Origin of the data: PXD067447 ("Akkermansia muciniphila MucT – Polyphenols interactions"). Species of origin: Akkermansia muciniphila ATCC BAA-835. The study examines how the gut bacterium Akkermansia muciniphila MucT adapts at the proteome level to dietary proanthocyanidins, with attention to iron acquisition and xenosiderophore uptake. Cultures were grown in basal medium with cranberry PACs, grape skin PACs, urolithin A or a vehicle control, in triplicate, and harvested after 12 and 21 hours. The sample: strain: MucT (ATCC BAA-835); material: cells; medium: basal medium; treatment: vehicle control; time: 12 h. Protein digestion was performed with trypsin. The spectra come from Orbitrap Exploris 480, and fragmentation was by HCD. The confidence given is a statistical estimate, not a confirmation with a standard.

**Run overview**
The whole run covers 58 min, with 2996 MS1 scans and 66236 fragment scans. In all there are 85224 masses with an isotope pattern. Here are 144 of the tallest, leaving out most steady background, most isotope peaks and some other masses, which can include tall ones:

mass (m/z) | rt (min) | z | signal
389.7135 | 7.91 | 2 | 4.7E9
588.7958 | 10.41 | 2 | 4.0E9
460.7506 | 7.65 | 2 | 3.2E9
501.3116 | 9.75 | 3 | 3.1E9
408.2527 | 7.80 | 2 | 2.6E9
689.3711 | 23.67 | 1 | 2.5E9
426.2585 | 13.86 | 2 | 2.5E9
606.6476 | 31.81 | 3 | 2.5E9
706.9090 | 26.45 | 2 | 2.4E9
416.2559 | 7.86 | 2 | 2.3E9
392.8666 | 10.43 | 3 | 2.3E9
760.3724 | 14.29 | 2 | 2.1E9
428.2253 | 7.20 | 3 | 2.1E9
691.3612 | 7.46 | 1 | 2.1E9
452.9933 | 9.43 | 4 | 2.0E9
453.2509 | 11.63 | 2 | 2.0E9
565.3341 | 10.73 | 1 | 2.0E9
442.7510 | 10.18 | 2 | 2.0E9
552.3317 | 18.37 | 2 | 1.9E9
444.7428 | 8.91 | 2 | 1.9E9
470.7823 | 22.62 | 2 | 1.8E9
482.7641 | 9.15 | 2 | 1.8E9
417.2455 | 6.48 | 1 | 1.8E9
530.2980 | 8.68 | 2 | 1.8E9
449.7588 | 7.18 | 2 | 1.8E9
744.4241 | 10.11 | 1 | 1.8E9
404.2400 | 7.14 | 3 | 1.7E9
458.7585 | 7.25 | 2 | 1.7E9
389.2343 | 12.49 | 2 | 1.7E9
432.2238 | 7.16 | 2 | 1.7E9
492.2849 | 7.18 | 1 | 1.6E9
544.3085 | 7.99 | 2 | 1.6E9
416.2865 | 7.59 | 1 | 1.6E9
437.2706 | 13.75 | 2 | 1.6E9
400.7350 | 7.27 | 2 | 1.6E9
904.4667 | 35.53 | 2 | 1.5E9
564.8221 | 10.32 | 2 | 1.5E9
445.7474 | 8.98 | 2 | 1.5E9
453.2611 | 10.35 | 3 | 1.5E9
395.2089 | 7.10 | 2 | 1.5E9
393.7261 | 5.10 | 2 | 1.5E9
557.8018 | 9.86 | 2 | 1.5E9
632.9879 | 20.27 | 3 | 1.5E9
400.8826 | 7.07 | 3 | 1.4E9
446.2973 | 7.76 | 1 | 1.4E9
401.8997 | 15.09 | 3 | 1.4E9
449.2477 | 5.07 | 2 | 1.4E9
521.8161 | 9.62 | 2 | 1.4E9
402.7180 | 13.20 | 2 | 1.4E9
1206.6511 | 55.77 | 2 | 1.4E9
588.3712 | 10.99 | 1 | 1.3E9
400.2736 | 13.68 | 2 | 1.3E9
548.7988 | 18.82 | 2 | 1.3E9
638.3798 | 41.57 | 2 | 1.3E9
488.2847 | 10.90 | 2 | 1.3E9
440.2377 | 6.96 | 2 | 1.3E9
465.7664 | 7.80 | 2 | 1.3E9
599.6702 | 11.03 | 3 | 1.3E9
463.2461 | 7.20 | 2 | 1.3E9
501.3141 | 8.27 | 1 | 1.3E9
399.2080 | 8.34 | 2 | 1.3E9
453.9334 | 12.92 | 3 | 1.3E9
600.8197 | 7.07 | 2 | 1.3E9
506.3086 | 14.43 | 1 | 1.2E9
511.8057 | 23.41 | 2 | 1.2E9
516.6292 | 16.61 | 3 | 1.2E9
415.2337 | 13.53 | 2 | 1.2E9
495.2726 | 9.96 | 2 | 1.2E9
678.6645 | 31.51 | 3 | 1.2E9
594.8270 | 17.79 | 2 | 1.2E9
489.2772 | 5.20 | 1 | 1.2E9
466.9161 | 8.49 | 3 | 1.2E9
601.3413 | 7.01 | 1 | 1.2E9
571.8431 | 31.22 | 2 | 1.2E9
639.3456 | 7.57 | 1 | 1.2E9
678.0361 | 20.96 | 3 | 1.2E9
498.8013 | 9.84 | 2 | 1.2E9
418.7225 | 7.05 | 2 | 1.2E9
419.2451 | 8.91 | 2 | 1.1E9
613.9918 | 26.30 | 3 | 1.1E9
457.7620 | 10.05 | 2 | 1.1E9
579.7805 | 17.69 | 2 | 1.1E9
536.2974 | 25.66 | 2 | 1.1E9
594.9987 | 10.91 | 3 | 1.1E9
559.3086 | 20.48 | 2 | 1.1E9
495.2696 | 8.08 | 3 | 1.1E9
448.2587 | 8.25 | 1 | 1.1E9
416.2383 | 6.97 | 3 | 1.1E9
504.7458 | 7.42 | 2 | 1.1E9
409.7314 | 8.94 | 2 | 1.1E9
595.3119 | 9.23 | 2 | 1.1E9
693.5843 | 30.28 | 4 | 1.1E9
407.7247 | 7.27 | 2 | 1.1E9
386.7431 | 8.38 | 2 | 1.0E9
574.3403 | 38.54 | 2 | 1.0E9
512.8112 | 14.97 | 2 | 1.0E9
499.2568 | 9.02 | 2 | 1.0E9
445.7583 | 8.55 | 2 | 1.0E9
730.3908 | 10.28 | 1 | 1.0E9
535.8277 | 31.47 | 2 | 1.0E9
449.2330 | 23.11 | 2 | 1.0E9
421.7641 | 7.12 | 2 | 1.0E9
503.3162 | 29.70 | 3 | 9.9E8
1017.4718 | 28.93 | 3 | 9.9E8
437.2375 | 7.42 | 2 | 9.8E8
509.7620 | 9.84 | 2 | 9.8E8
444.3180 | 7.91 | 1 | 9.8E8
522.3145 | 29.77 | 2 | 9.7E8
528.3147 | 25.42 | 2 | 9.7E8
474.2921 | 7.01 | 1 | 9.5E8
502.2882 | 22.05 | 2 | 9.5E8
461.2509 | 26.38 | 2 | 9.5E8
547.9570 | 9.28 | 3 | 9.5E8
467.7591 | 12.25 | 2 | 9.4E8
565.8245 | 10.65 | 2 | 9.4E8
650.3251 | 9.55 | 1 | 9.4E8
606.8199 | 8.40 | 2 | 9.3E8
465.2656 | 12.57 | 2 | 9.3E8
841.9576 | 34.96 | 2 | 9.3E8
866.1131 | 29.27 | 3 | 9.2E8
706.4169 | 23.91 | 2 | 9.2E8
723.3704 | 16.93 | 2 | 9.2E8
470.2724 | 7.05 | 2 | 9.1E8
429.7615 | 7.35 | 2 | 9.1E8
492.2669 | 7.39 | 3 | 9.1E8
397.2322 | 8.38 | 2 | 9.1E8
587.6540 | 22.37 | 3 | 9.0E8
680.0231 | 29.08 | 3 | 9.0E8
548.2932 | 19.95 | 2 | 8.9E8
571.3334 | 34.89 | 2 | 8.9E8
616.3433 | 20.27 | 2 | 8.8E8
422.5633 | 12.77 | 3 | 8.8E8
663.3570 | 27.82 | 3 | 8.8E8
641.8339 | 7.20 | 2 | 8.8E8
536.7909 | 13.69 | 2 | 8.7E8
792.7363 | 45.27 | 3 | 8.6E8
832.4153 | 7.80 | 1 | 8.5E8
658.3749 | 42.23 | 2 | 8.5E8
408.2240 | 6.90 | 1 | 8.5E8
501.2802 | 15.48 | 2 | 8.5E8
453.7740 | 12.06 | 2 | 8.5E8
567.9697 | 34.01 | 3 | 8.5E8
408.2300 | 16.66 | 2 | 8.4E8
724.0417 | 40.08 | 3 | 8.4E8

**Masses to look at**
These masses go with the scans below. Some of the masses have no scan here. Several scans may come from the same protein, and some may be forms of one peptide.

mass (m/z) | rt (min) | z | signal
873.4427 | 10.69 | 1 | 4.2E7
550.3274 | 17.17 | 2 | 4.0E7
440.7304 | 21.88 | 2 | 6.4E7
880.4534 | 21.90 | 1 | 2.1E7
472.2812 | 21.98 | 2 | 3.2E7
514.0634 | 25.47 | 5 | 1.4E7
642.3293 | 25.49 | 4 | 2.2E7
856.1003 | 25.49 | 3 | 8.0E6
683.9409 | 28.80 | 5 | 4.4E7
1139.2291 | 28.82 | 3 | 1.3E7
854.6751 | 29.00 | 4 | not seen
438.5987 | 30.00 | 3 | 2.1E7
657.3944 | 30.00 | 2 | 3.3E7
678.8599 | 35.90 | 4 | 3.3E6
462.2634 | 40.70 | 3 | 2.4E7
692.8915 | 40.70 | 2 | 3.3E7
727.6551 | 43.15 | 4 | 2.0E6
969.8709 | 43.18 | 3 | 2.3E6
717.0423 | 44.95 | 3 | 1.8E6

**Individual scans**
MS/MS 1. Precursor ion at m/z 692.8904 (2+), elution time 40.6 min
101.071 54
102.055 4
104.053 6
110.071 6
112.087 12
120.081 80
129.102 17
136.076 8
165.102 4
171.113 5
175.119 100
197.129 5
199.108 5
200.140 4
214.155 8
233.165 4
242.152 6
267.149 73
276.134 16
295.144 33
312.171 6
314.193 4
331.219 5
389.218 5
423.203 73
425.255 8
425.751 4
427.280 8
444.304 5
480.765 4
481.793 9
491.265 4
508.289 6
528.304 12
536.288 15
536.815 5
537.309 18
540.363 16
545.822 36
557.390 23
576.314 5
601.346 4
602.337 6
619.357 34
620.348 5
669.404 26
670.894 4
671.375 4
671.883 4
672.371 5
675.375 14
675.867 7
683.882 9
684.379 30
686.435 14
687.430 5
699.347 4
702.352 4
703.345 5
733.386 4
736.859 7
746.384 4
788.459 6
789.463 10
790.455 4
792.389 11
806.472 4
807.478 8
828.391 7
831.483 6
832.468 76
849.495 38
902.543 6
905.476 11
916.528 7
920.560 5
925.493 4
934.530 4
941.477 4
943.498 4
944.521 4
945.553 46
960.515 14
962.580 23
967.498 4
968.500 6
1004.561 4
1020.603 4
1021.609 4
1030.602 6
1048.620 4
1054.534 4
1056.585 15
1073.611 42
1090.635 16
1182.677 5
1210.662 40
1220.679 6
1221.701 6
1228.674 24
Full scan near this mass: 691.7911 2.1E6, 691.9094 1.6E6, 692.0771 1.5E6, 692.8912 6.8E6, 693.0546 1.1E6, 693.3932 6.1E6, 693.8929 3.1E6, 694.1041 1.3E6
Peak assignments: 175.119 -> y1 +R | 331.219 -> y2 +R | 444.304 -> y3 +L | 557.390 -> y4 +L | 686.435 -> y5 +E | 849.495 -> y6 +Y | 425.255 -> y6 2+ | 962.580 -> y7 +I | 481.793 -> y7 2+ | 1090.635 -> y8 +Q | 545.822 -> y8 2+ | 619.357 -> y9 2+ +F | 295.144 -> b2 +FF | 423.203 -> b3 +Q | 536.288 -> b4 +I | 699.347 -> b5 +Y | 828.391 -> b6 +E | 941.477 -> b7 +L | 1210.662 -> b9 +LR | 314.193 -> y2-NH3 | 427.280 -> y3-NH3 | 540.363 -> y4-NH3 | 669.404 -> y5-NH3 | 831.483 -> y6-H2O | 832.468 -> y6-NH3 | 945.553 -> y7-NH3 | 1073.611 -> y8-NH3 | 536.815 -> y8-H2O 2+ | 537.309 -> y8-NH3 2+ | 1220.679 -> y9-NH3 | 267.149 -> a2 | 508.289 -> a4 | 683.882 -> prec-H2O 2+ | 684.379 -> prec-NH3 2+ | 214.155 -> internal QI-CO | 242.152 -> internal QI | 276.134 -> internal FQ | 389.218 -> internal FQI | 101.071 -> imm. Q | 102.055 -> imm. E | 112.087 -> imm. R-NH3 | 120.081 -> imm. F | 136.076 -> imm. Y
Peptide matches:
1. FFQIYELLRR 99%
From: Carbamoyl phosphate synthase large chain (carB, B2UPH5)

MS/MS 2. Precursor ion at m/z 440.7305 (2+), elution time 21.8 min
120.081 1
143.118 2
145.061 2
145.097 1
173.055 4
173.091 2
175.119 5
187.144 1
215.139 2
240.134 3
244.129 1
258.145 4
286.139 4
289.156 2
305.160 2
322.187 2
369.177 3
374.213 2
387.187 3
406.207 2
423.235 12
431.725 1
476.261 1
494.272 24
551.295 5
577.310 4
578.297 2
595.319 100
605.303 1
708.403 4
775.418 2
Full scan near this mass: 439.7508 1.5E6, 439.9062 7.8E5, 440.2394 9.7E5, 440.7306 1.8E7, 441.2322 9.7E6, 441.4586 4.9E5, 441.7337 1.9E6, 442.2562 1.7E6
Peak assignments: 175.119 -> y1 +R | 322.187 -> y2 +F | 423.235 -> y3 +T | 494.272 -> y4 +A | 595.319 -> y5 +T | 708.403 -> y6 +I | 173.055 -> b2 +DG | 286.139 -> b3 +I | 387.187 -> b4 +T | 305.160 -> y2-NH3 | 406.207 -> y3-NH3 | 476.261 -> y4-H2O | 577.310 -> y5-H2O | 578.297 -> y5-NH3 | 289.156 -> y5-H2O 2+ | 374.213 -> y7-H2O 2+ | 369.177 -> b4-H2O | 145.061 -> a2 | 258.145 -> a3 | 431.725 -> prec-H2O 2+ | 145.097 -> internal TA-CO | 173.091 -> internal TA | 187.144 -> internal IT-CO | 215.139 -> internal IT | 120.081 -> imm. F
Peptide matches:
1. DGITATFR 99%
From: Carbamoyl phosphate synthase large chain (carB, B2UPH5)

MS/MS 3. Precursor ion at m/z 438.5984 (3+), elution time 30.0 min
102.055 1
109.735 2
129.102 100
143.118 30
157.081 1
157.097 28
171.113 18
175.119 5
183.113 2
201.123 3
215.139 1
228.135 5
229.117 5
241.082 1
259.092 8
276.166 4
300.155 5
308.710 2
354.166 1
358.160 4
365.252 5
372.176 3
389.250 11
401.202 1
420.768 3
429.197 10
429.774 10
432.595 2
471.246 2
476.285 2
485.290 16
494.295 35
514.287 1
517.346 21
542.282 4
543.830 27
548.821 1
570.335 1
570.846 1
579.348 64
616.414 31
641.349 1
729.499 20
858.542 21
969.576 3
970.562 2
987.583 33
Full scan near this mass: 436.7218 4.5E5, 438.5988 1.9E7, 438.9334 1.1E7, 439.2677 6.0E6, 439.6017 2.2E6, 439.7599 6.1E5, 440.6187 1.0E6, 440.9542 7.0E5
Peak assignments: 175.119 -> y1 +R | 276.166 -> y2 +T | 389.250 -> y3 +L | 517.346 -> y4 +K | 616.414 -> y5 +V | 308.710 -> y5 2+ | 729.499 -> y6 +I | 365.252 -> y6 2+ | 858.542 -> y7 +E | 429.774 -> y7 2+ | 987.583 -> y8 +E | 494.295 -> y8 2+ | 543.830 -> y9 2+ +V | 579.348 -> y10 2+ +A | 157.097 -> b2 +GV | 228.135 -> b3 +A | 570.335 -> b11 2+ | 420.768 -> y7-H2O 2+ | 969.576 -> y8-H2O | 970.562 -> y8-NH3 | 485.290 -> y8-H2O 2+ | 129.102 -> a2 | 432.595 -> prec-H2O 3+ | 143.118 -> internal VA-CO | 171.113 -> internal VA | 201.123 -> internal VE-CO | 215.139 -> internal LT | 229.117 -> internal VE | 241.082 -> internal EE-H2O | 259.092 -> internal EE | 300.155 -> internal AVE | 354.166 -> internal EEI-H2O | 358.160 -> internal VEE | 372.176 -> internal EEI | 429.197 -> internal AVEE | 471.246 -> internal VEEI | 102.055 -> imm. E
Peptide matches:
1. GVAVEEIVKLTR 99%
From: Carbamoyl phosphate synthase large chain (carB, B2UPH5)

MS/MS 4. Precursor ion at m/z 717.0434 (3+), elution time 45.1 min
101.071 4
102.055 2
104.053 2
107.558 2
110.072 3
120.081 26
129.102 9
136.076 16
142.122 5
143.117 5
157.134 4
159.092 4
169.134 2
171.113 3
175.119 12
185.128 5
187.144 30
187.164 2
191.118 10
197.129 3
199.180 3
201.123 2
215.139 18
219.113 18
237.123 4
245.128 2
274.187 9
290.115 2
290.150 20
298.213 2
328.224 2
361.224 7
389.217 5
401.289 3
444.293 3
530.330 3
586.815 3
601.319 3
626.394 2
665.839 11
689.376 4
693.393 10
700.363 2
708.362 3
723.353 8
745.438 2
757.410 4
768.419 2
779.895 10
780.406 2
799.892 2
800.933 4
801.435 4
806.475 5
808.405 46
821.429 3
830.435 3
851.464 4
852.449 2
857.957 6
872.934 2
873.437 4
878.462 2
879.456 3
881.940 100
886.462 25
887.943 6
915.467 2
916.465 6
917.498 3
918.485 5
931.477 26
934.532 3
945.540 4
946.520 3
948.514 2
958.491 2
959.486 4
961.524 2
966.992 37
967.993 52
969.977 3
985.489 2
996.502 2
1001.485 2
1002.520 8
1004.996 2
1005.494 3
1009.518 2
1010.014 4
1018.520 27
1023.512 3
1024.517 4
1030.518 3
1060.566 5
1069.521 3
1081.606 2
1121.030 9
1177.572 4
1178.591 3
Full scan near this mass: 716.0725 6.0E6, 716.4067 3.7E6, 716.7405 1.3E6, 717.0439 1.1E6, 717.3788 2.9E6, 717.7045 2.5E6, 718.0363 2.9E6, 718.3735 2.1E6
Peak assignments: 175.119 -> y1 +R | 401.289 -> y3 +LL | 530.330 -> y4 +E | 693.393 -> y5 +Y | 806.475 -> y6 +I | 934.532 -> y7 +Q | 1081.606 -> y8 +F | 757.410 -> y11 2+ +ERF | 800.933 -> y12 2+ +S | 857.957 -> y13 2+ +N | 886.462 -> y14 2+ +G | 967.993 -> y15 2+ +Y | 1018.520 -> y16 2+ +T | 215.139 -> b2 +IT | 931.477 -> b15 2+ | 917.498 -> y7-NH3 | 959.486 -> y15-NH3 2+ | 1009.518 -> y16-H2O 2+ | 1010.014 -> y16-NH3 2+ | 197.129 -> b2-H2O | 187.144 -> a2 | 389.217 -> internal FQI | 101.071 -> imm. Q | 102.055 -> imm. E | 120.081 -> imm. F | 136.076 -> imm. Y | 801.435 -> y12 2+ iso1
Peptide matches:
1. ITYGNSERFFQIYELLR 99%
From: Carbamoyl phosphate synthase large chain (carB, B2UPH5)

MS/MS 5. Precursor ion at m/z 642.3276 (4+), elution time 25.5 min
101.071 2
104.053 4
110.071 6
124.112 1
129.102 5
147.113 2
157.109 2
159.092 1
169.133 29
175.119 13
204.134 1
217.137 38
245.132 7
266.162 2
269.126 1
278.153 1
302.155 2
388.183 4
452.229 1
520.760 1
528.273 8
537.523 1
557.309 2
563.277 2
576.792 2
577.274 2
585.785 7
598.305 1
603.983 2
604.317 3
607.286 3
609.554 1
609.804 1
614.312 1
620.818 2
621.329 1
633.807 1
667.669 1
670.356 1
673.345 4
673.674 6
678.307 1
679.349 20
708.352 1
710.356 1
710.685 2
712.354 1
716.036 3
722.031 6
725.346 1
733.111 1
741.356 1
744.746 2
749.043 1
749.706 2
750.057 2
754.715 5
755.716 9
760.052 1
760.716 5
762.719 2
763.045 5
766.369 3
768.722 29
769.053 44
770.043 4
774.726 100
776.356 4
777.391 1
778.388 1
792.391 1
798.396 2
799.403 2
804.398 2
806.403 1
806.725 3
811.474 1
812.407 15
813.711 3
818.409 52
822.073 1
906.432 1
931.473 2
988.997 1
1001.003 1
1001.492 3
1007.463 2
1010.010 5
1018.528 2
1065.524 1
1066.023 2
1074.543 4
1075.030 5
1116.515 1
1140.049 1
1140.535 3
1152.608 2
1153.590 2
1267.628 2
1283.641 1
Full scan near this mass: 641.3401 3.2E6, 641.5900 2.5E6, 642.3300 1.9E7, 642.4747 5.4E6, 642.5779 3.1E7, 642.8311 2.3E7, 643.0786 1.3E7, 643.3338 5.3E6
Peak assignments: 175.119 -> y1 +R | 528.273 -> y7 2+ | 585.785 -> y8 2+ +D | 603.983 -> y14 3+ | 1018.528 -> y16 2+ +PE | 679.349 -> y16 3+ | 722.031 -> y17 3+ +Q | 755.716 -> y18 3+ +T | 774.726 -> y19 3+ +G | 818.409 -> y20 3+ +M | 245.132 -> b2 +IM | 302.155 -> b3 +G | 157.109 -> y1-H2O | 577.274 -> y8-NH3 2+ | 1010.010 -> y16-NH3 2+ | 217.137 -> a2 | 1283.641 -> prec 2+ | 101.071 -> imm. Q | 104.053 -> imm. M | 604.317 -> y14 3+ iso1
Peptide matches:
1. IMGTQPEGIRLAEDREYFRER 90%
From: Carbamoyl phosphate synthase large chain (carB, B2UPH5)

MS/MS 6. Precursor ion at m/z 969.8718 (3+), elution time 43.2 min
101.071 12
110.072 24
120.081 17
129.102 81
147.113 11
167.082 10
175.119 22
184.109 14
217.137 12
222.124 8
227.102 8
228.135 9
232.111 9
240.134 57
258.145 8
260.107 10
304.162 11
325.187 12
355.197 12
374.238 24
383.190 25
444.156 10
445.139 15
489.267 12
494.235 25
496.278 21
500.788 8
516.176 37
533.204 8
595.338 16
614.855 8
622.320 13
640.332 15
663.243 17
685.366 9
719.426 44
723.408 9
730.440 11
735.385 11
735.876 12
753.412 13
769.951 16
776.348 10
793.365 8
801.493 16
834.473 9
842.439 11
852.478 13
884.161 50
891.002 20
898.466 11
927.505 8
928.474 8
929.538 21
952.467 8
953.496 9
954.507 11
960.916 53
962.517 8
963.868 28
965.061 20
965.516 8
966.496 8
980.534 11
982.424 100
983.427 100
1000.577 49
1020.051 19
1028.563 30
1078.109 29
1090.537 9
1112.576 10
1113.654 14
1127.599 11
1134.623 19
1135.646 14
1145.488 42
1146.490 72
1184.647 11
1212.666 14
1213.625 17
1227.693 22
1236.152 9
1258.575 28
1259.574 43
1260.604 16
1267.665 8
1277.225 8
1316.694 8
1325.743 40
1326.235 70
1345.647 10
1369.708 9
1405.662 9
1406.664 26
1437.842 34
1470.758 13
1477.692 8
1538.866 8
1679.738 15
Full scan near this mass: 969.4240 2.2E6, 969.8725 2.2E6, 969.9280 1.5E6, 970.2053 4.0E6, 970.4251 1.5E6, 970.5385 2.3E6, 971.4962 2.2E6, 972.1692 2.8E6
Peak assignments: 147.113 -> y1 +K | 374.238 -> y4 +AGV | 489.267 -> y5 +D | 730.440 -> y7 +LK | 801.493 -> y8 +A | 929.538 -> y9 +Q | 1000.577 -> y10 +A | 500.788 -> y10 2+ | 1113.654 -> y11 +I | 1227.693 -> y12 +N | 1437.842 -> y14 +PL | 719.426 -> y14 2+ | 1538.866 -> y15 +T | 769.951 -> y15 2+ | 891.002 -> y18 2+ +GGQ | 1028.563 -> y20 2+ +QF | 1078.109 -> y21 2+ +V | 1134.623 -> y22 2+ +I | 1212.666 -> y24 2+ +GV | 1277.225 -> y25 2+ +E | 1325.743 -> y26 2+ +P | 884.161 -> y26 3+ | 258.145 -> b2 +EK | 355.197 -> b3 +P | 640.332 -> b6 +EGV | 753.412 -> b7 +I | 852.478 -> b8 +V | 980.534 -> b9 +Q | 1127.599 -> b10 +F | 1184.647 -> b11 +G | 1369.708 -> b13 +GQ | 685.366 -> b13 2+ | 1470.758 -> b14 +T | 735.876 -> b14 2+ | 954.507 -> b18 2+ | 1267.665 -> b24 2+ | 129.102 -> y1-H2O | 1020.051 -> y20-NH3 2+ | 240.134 -> b2-H2O | 622.320 -> b6-H2O | 834.473 -> b8-H2O | 962.517 -> b9-H2O | 963.868 -> prec-H2O 3+ | 228.135 -> internal AGV | 325.187 -> internal PLN | 383.190 -> internal PEGV | 496.278 -> internal PEGVI | 101.071 -> imm. Q | 120.081 -> imm. F | 1326.235 -> y26 2+ iso1
Peptide matches:
1. EKPEGVIVQFGGQTPLNIAQALKDAGVK 99%
From: Carbamoyl phosphate synthase large chain (carB, B2UPH5)

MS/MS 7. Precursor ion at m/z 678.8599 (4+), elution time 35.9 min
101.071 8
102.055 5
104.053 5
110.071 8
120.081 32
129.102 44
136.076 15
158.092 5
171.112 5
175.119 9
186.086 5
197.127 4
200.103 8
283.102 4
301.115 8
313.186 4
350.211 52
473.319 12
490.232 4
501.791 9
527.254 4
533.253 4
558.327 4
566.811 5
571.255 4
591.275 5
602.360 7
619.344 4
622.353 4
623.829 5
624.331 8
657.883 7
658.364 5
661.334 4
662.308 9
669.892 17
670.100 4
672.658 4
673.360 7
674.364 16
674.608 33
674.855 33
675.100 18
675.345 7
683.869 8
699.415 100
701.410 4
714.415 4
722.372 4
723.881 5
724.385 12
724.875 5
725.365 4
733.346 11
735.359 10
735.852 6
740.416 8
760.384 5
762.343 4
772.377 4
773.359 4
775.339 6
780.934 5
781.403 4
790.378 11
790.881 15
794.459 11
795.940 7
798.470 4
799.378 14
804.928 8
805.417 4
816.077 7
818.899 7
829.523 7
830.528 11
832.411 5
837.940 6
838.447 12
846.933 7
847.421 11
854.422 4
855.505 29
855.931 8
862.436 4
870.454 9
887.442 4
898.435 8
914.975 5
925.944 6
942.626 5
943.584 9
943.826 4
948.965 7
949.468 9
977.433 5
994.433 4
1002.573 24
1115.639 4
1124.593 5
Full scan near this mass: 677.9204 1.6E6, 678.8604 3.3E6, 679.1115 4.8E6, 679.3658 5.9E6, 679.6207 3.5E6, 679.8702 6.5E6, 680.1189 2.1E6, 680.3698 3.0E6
Peak assignments: 175.119 -> y1 +R | 473.319 -> y4 +KAV | 602.360 -> y5 +E | 699.415 -> y6 +P | 350.211 -> y6 2+ | 798.470 -> y7 +V | 855.505 -> y8 +G | 1002.573 -> y9 +F | 501.791 -> y9 2+ | 1115.639 -> y10 +I | 558.327 -> y10 2+ | 622.353 -> y11 2+ +Q | 657.883 -> y12 2+ +A | 714.415 -> y13 2+ +L | 795.940 -> y14 2+ +Y | 838.447 -> y22 3+ | 200.103 -> b2 +QA | 994.433 -> b9 | 735.359 -> b13 2+ | 799.378 -> b14 2+ +Q | 533.253 -> b14 3+ | 855.931 -> b15 2+ +I | 158.092 -> y1-NH3 | 571.255 -> b5-NH3 | 775.339 -> b7-NH3 | 790.378 -> b14-H2O 2+ | 790.881 -> b14-NH3 2+ | 846.933 -> b15-H2O 2+ | 847.421 -> b15-NH3 2+ | 948.965 -> b17-H2O 2+ | 949.468 -> b17-NH3 2+ | 101.071 -> a1 | 674.364 -> prec-H2O 4+ | 674.608 -> prec-NH3 4+ | 171.112 -> internal AV | 197.127 -> internal VP | 313.186 -> internal LAQ | 102.055 -> imm. E | 104.053 -> imm. M | 120.081 -> imm. F | 136.076 -> imm. Y | 674.855 -> prec-NH3 4+ iso1 | 675.100 -> prec-NH3 4+ iso2 | 675.345 -> prec-NH3 4+ iso3
Peptide matches:
1. QAKEMGFSDKYLAQIFGVPEKAVR 99%
From: Carbamoyl phosphate synthase large chain (carB, B2UPH5)

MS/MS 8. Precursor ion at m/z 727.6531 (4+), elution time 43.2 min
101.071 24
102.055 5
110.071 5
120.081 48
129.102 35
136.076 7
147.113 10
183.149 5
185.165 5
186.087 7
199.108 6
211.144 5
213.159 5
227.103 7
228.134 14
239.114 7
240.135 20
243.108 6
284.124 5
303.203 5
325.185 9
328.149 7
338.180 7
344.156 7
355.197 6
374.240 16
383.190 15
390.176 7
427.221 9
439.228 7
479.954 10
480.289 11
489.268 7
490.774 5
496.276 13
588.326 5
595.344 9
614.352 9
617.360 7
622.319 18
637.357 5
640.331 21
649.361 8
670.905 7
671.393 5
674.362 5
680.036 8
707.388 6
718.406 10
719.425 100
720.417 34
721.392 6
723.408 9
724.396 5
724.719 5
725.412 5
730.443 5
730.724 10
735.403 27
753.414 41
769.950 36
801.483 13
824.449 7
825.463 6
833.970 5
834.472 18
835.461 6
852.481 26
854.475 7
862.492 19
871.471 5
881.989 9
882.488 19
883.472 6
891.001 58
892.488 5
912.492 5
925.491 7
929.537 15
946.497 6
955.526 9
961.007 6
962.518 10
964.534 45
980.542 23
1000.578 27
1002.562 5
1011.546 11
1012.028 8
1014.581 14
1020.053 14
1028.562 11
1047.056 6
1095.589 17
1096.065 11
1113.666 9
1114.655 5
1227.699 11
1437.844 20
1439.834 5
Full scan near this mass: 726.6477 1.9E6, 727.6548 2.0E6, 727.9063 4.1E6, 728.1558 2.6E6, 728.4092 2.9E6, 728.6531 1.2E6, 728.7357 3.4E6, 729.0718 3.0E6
Same neutral mass as scan 6, in a different charge state and at about the same time. Recurring here: that scan's y10, y11, y12, y14, y14 2+, y15 2+, y18 2+ and y20 2+.
Peak assignments: 147.113 -> y1 +K | 303.203 -> y3 +GV | 374.240 -> y4 +A | 489.268 -> y5 +D | 617.360 -> y6 +K | 730.443 -> y7 +L | 801.483 -> y8 +A | 929.537 -> y9 +Q | 1000.578 -> y10 +A | 1113.666 -> y11 +I | 1227.699 -> y12 +N | 614.352 -> y12 2+ | 670.905 -> y13 2+ +L | 1437.844 -> y14 +P | 719.425 -> y14 2+ | 479.954 -> y14 3+ | 769.950 -> y15 2+ +T | 833.970 -> y16 2+ +Q | 862.492 -> y17 2+ +G | 891.001 -> y18 2+ +G | 964.534 -> y19 2+ +F | 1028.562 -> y20 2+ +Q | 355.197 -> b3 +EKP | 640.331 -> b6 +EGV | 753.414 -> b7 +I | 852.481 -> b8 +V | 980.542 -> b9 +Q | 490.774 -> b9 2+ | 129.102 -> y1-H2O | 825.463 -> y16-NH3 2+ | 881.989 -> y18-H2O 2+ | 882.488 -> y18-NH3 2+ | 955.526 -> y19-H2O 2+ | 1020.053 -> y20-NH3 2+ | 240.135 -> b2-H2O | 622.319 -> b6-H2O | 735.403 -> b7-H2O | 834.472 -> b8-H2O | 835.461 -> b8-NH3 | 102.055 -> a1 | 183.149 -> internal PL-CO | 185.165 -> internal VI-CO | 186.087 -> internal GQ | 199.108 -> internal TP | 211.144 -> internal PL | 213.159 -> internal VI | 227.103 -> internal PE | 228.134 -> internal VQ | 243.108 -> internal GGQ | 284.124 -> internal PEG | 325.185 -> internal PLN | 344.156 -> internal GGQT | 383.190 -> internal PEGV | 390.176 -> internal QFGG | 496.276 -> internal PEGVI | 595.344 -> internal PEGVIV | 101.071 -> imm. Q | 120.081 -> imm. F | 480.289 -> y14 3+ iso1
Peptide matches:
1. EKPEGVIVQFGGQTPLNIAQALKDAGVK 99%
From: Carbamoyl phosphate synthase large chain (carB, B2UPH5)

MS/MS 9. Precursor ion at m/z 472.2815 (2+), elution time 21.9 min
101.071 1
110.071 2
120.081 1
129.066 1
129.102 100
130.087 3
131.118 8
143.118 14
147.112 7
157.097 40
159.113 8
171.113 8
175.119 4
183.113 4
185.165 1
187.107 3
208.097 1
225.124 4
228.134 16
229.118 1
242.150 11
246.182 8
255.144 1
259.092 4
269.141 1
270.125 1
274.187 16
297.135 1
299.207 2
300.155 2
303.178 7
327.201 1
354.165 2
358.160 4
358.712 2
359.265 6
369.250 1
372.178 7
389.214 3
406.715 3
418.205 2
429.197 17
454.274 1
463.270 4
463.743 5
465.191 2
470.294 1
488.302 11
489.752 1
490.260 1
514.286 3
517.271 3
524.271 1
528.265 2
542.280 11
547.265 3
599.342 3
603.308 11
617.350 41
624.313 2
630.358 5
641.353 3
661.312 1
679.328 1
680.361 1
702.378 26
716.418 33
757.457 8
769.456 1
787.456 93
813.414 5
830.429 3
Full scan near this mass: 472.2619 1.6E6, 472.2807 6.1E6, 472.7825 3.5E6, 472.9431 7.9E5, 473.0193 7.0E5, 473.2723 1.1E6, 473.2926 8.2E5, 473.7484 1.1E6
Relative to scan 3, the neutral mass is about 370.22 Da lighter. Recurring here: that scan's b2 and b3. Moved by the same mass, divided by the ion's charge: that scan's y5 to 246.182 (y2 here), y6 to 359.265 (y3 here), y8 to 617.350 (y5 here), y9 2+ to 358.712 (y6 2+ here).
Peak assignments: 147.112 -> y1 +K | 246.182 -> y2 +V | 359.265 -> y3 +I | 617.350 -> y5 +EE | 716.418 -> y6 +V | 358.712 -> y6 2+ | 787.456 -> y7 +A | 157.097 -> b2 +GV | 228.134 -> b3 +A | 327.201 -> b4 +V | 130.087 -> y1-NH3 | 470.294 -> y4-H2O | 599.342 -> y5-H2O | 680.361 -> b7-H2O | 129.102 -> a2 | 299.207 -> a4 | 463.270 -> prec-H2O 2+ | 143.118 -> internal VA-CO | 171.113 -> internal VA | 229.118 -> internal VE | 259.092 -> internal EE | 300.155 -> internal AVE | 354.165 -> internal EEI-H2O | 358.160 -> internal VEE | 372.178 -> internal EEI | 429.197 -> internal AVEE
Peptide matches:
1. GVAVEEIVK 90%
From: Carbamoyl phosphate synthase large chain (carB, B2UPH5)

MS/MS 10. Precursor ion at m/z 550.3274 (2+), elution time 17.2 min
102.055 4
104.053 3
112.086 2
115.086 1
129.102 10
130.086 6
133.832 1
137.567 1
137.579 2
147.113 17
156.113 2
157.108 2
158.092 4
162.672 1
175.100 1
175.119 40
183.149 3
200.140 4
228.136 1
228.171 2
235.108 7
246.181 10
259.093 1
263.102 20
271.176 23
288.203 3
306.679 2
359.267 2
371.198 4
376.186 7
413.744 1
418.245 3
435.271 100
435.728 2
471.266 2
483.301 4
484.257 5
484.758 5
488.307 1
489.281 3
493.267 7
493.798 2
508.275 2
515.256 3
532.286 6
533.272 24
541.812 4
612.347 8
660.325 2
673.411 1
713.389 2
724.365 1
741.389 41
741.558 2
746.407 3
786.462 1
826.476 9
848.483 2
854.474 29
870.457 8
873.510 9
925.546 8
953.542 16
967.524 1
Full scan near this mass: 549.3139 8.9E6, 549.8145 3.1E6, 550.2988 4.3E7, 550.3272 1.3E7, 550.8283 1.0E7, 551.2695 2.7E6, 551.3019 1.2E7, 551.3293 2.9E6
Relative to scan 9, this peptide measures about 156.09 Da heavier. The peaks in common include that scan's y1, y2 and y3. Moved by the same mass: scan 9's b4 to 483.301 (b5 here).
Peak assignments: 147.113 -> y1 +K | 246.181 -> y2 +V | 359.267 -> y3 +I | 488.307 -> y4 +E | 483.301 -> b5 | 612.347 -> b6 +E | 306.679 -> b6 2+ | 741.389 -> b7 +E | 371.198 -> b7 2+ | 854.474 -> b8 +I | 953.542 -> b9 +V | 129.102 -> y1-H2O | 130.086 -> y1-NH3 | 228.171 -> y2-H2O | 925.546 -> y9-H2O | 724.365 -> b7-NH3 | 826.476 -> a8 | 541.812 -> prec-NH3 2+ | 228.136 -> internal GVA | 102.055 -> imm. E | 112.086 -> imm. R-NH3
Peptide matches:
1. RGVAVEEIVK 99%
From: Carbamoyl phosphate synthase large chain (carB, B2UPH5)

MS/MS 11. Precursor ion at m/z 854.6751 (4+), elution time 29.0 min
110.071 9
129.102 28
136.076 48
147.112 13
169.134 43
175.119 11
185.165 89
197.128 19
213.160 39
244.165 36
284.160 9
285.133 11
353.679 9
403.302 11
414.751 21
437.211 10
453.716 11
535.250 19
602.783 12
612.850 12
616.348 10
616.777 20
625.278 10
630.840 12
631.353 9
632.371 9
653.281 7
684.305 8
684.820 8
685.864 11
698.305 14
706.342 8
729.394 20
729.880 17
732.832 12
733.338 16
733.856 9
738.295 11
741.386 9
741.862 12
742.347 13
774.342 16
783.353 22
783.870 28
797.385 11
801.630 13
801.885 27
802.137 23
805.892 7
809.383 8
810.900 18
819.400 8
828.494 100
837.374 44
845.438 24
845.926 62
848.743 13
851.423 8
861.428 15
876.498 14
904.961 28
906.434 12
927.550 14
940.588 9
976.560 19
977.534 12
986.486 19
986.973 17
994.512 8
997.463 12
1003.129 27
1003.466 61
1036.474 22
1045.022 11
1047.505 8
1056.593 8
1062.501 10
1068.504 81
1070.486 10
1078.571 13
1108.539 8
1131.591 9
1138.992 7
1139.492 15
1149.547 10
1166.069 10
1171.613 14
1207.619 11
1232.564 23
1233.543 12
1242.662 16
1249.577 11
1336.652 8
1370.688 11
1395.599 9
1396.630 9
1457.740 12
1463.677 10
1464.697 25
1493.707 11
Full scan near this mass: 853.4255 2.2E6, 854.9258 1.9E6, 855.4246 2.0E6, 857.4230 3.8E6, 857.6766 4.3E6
Peak assignments: 147.112 -> y1 +K | 403.302 -> y3 +KK | 632.371 -> y5 +ND | 828.494 -> y7 +PV | 414.751 -> y7 2+ | 927.550 -> y8 +V | 1056.593 -> y9 +E | 1171.613 -> y10 +D | 1242.662 -> y11 +A | 685.864 -> y13 2+ +GA | 1457.740 -> y14 +S | 729.394 -> y14 2+ | 810.900 -> y15 2+ +Y | 861.428 -> y16 2+ +T | 904.961 -> y17 2+ +S | 986.486 -> y18 2+ +Y | 1149.547 -> y20 2+ +YY | 1249.577 -> y22 2+ +AE | 1003.129 -> y27 3+ | 1068.504 -> y29 3+ +PV | 801.630 -> y29 4+ | 213.160 -> b2 +IV | 129.102 -> y1-H2O | 185.165 -> a2 | 284.160 -> internal PVS | 437.211 -> internal VEHA | 110.071 -> imm. H | 136.076 -> imm. Y | 801.885 -> y29 4+ iso1 | 802.137 -> y29 4+ iso2 | 1003.466 -> y27 3+ iso1
Peptide matches:
1. IVPVSGVEHAEYYYSTYSGAADEVPVNDKKK 99%
From: Carbamoyl phosphate synthase large chain (carB, B2UPH5)

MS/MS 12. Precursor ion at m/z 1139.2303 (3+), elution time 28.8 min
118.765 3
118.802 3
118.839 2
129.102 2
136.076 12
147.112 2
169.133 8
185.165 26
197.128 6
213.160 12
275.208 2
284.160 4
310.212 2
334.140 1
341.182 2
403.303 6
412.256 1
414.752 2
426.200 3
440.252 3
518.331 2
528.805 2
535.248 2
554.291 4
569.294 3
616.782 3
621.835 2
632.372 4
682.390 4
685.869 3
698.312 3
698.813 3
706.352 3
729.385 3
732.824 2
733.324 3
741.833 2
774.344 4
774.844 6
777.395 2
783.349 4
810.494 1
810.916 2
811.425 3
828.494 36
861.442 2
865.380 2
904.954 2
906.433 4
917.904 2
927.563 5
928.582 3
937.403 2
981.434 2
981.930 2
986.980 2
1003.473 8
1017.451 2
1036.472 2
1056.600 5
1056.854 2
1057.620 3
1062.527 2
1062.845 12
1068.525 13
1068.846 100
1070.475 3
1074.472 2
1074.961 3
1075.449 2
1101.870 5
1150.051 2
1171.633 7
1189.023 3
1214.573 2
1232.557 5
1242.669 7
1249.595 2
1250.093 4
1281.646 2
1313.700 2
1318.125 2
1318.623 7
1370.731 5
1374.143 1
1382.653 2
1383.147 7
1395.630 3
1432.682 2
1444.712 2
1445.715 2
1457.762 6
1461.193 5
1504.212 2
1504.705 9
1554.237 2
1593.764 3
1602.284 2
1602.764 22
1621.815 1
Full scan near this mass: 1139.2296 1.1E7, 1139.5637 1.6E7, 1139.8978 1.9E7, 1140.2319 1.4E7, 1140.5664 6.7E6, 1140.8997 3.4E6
Same neutral mass as scan 11, at another charge and at about the same time. The peaks in common include scan 11's y11, y13 2+, y14, y14 2+, y15 2+, y16 2+, y17 2+ and y22 2+.
Peak assignments: 147.112 -> y1 +K | 275.208 -> y2 +K | 403.303 -> y3 +K | 518.331 -> y4 +D | 632.372 -> y5 +N | 828.494 -> y7 +PV | 414.752 -> y7 2+ | 927.563 -> y8 +V | 1056.600 -> y9 +E | 528.805 -> y9 2+ | 1171.633 -> y10 +D | 1242.669 -> y11 +A | 621.835 -> y11 2+ | 1313.700 -> y12 +A | 1370.731 -> y13 +G | 685.869 -> y13 2+ | 1457.762 -> y14 +S | 729.385 -> y14 2+ | 810.916 -> y15 2+ +Y | 861.442 -> y16 2+ +T | 904.954 -> y17 2+ +S | 1249.595 -> y22 2+ | 1318.125 -> y23 2+ +H | 1382.653 -> y24 2+ +E | 1504.212 -> y27 2+ +SGV | 1602.284 -> y29 2+ +PV | 213.160 -> b2 +IV | 310.212 -> b3 +P | 1281.646 -> b12 | 1444.712 -> b13 +Y | 129.102 -> y1-H2O | 810.494 -> y7-H2O | 1374.143 -> y24-NH3 2+ | 1593.764 -> y29-NH3 2+ | 185.165 -> a2 | 284.160 -> internal PVS | 341.182 -> internal PVSG | 426.200 -> internal PVND | 440.252 -> internal PVSGV | 554.291 -> internal PVNDK | 569.294 -> internal PVSGVE | 682.390 -> internal PVNDKK | 136.076 -> imm. Y | 1250.093 -> y22 2+ iso1 | 1445.715 -> b13 iso1
Peptide matches:
1. IVPVSGVEHAEYYYSTYSGAADEVPVNDKKK 99%
From: Carbamoyl phosphate synthase large chain (carB, B2UPH5)

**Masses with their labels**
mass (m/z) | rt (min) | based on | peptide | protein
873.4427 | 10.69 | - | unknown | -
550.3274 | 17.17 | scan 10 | RGVAVEEIVK | carB
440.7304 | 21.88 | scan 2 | DGITATFR | carB
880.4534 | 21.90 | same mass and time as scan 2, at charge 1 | DGITATFR | carB
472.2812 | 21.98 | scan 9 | GVAVEEIVK | carB
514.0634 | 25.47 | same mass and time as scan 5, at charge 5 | IMGTQPEGIRLAEDREYFRER | carB
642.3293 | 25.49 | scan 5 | IMGTQPEGIRLAEDREYFRER | carB
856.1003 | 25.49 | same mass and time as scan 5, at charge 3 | IMGTQPEGIRLAEDREYFRER | carB
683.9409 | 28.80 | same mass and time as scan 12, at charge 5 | IVPVSGVEHAEYYYSTYSGAADEVPVNDKKK | carB
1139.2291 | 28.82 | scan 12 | IVPVSGVEHAEYYYSTYSGAADEVPVNDKKK | carB
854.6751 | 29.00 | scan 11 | IVPVSGVEHAEYYYSTYSGAADEVPVNDKKK | carB
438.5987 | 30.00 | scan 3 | GVAVEEIVKLTR | carB
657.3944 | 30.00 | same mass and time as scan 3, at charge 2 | GVAVEEIVKLTR | carB
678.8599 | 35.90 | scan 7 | QAKEMGFSDKYLAQIFGVPEKAVR | carB
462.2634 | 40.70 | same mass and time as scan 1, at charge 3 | FFQIYELLRR | carB
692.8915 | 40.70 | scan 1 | FFQIYELLRR | carB
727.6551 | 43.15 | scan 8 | EKPEGVIVQFGGQTPLNIAQALKDAGVK | carB
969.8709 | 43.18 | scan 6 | EKPEGVIVQFGGQTPLNIAQALKDAGVK | carB
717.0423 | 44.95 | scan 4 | ITYGNSERFFQIYELLR | carB

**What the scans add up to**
- Scans 1, 2, 3, 4, 5, 6, 7, 8, 9, 10, 11 and 12: 10 peptides of Carbamoyl phosphate synthase large chain (carB, B2UPH5). These scans cover residues 424-453, 487-510, 516-554 and 626-674 of its 1064 residues.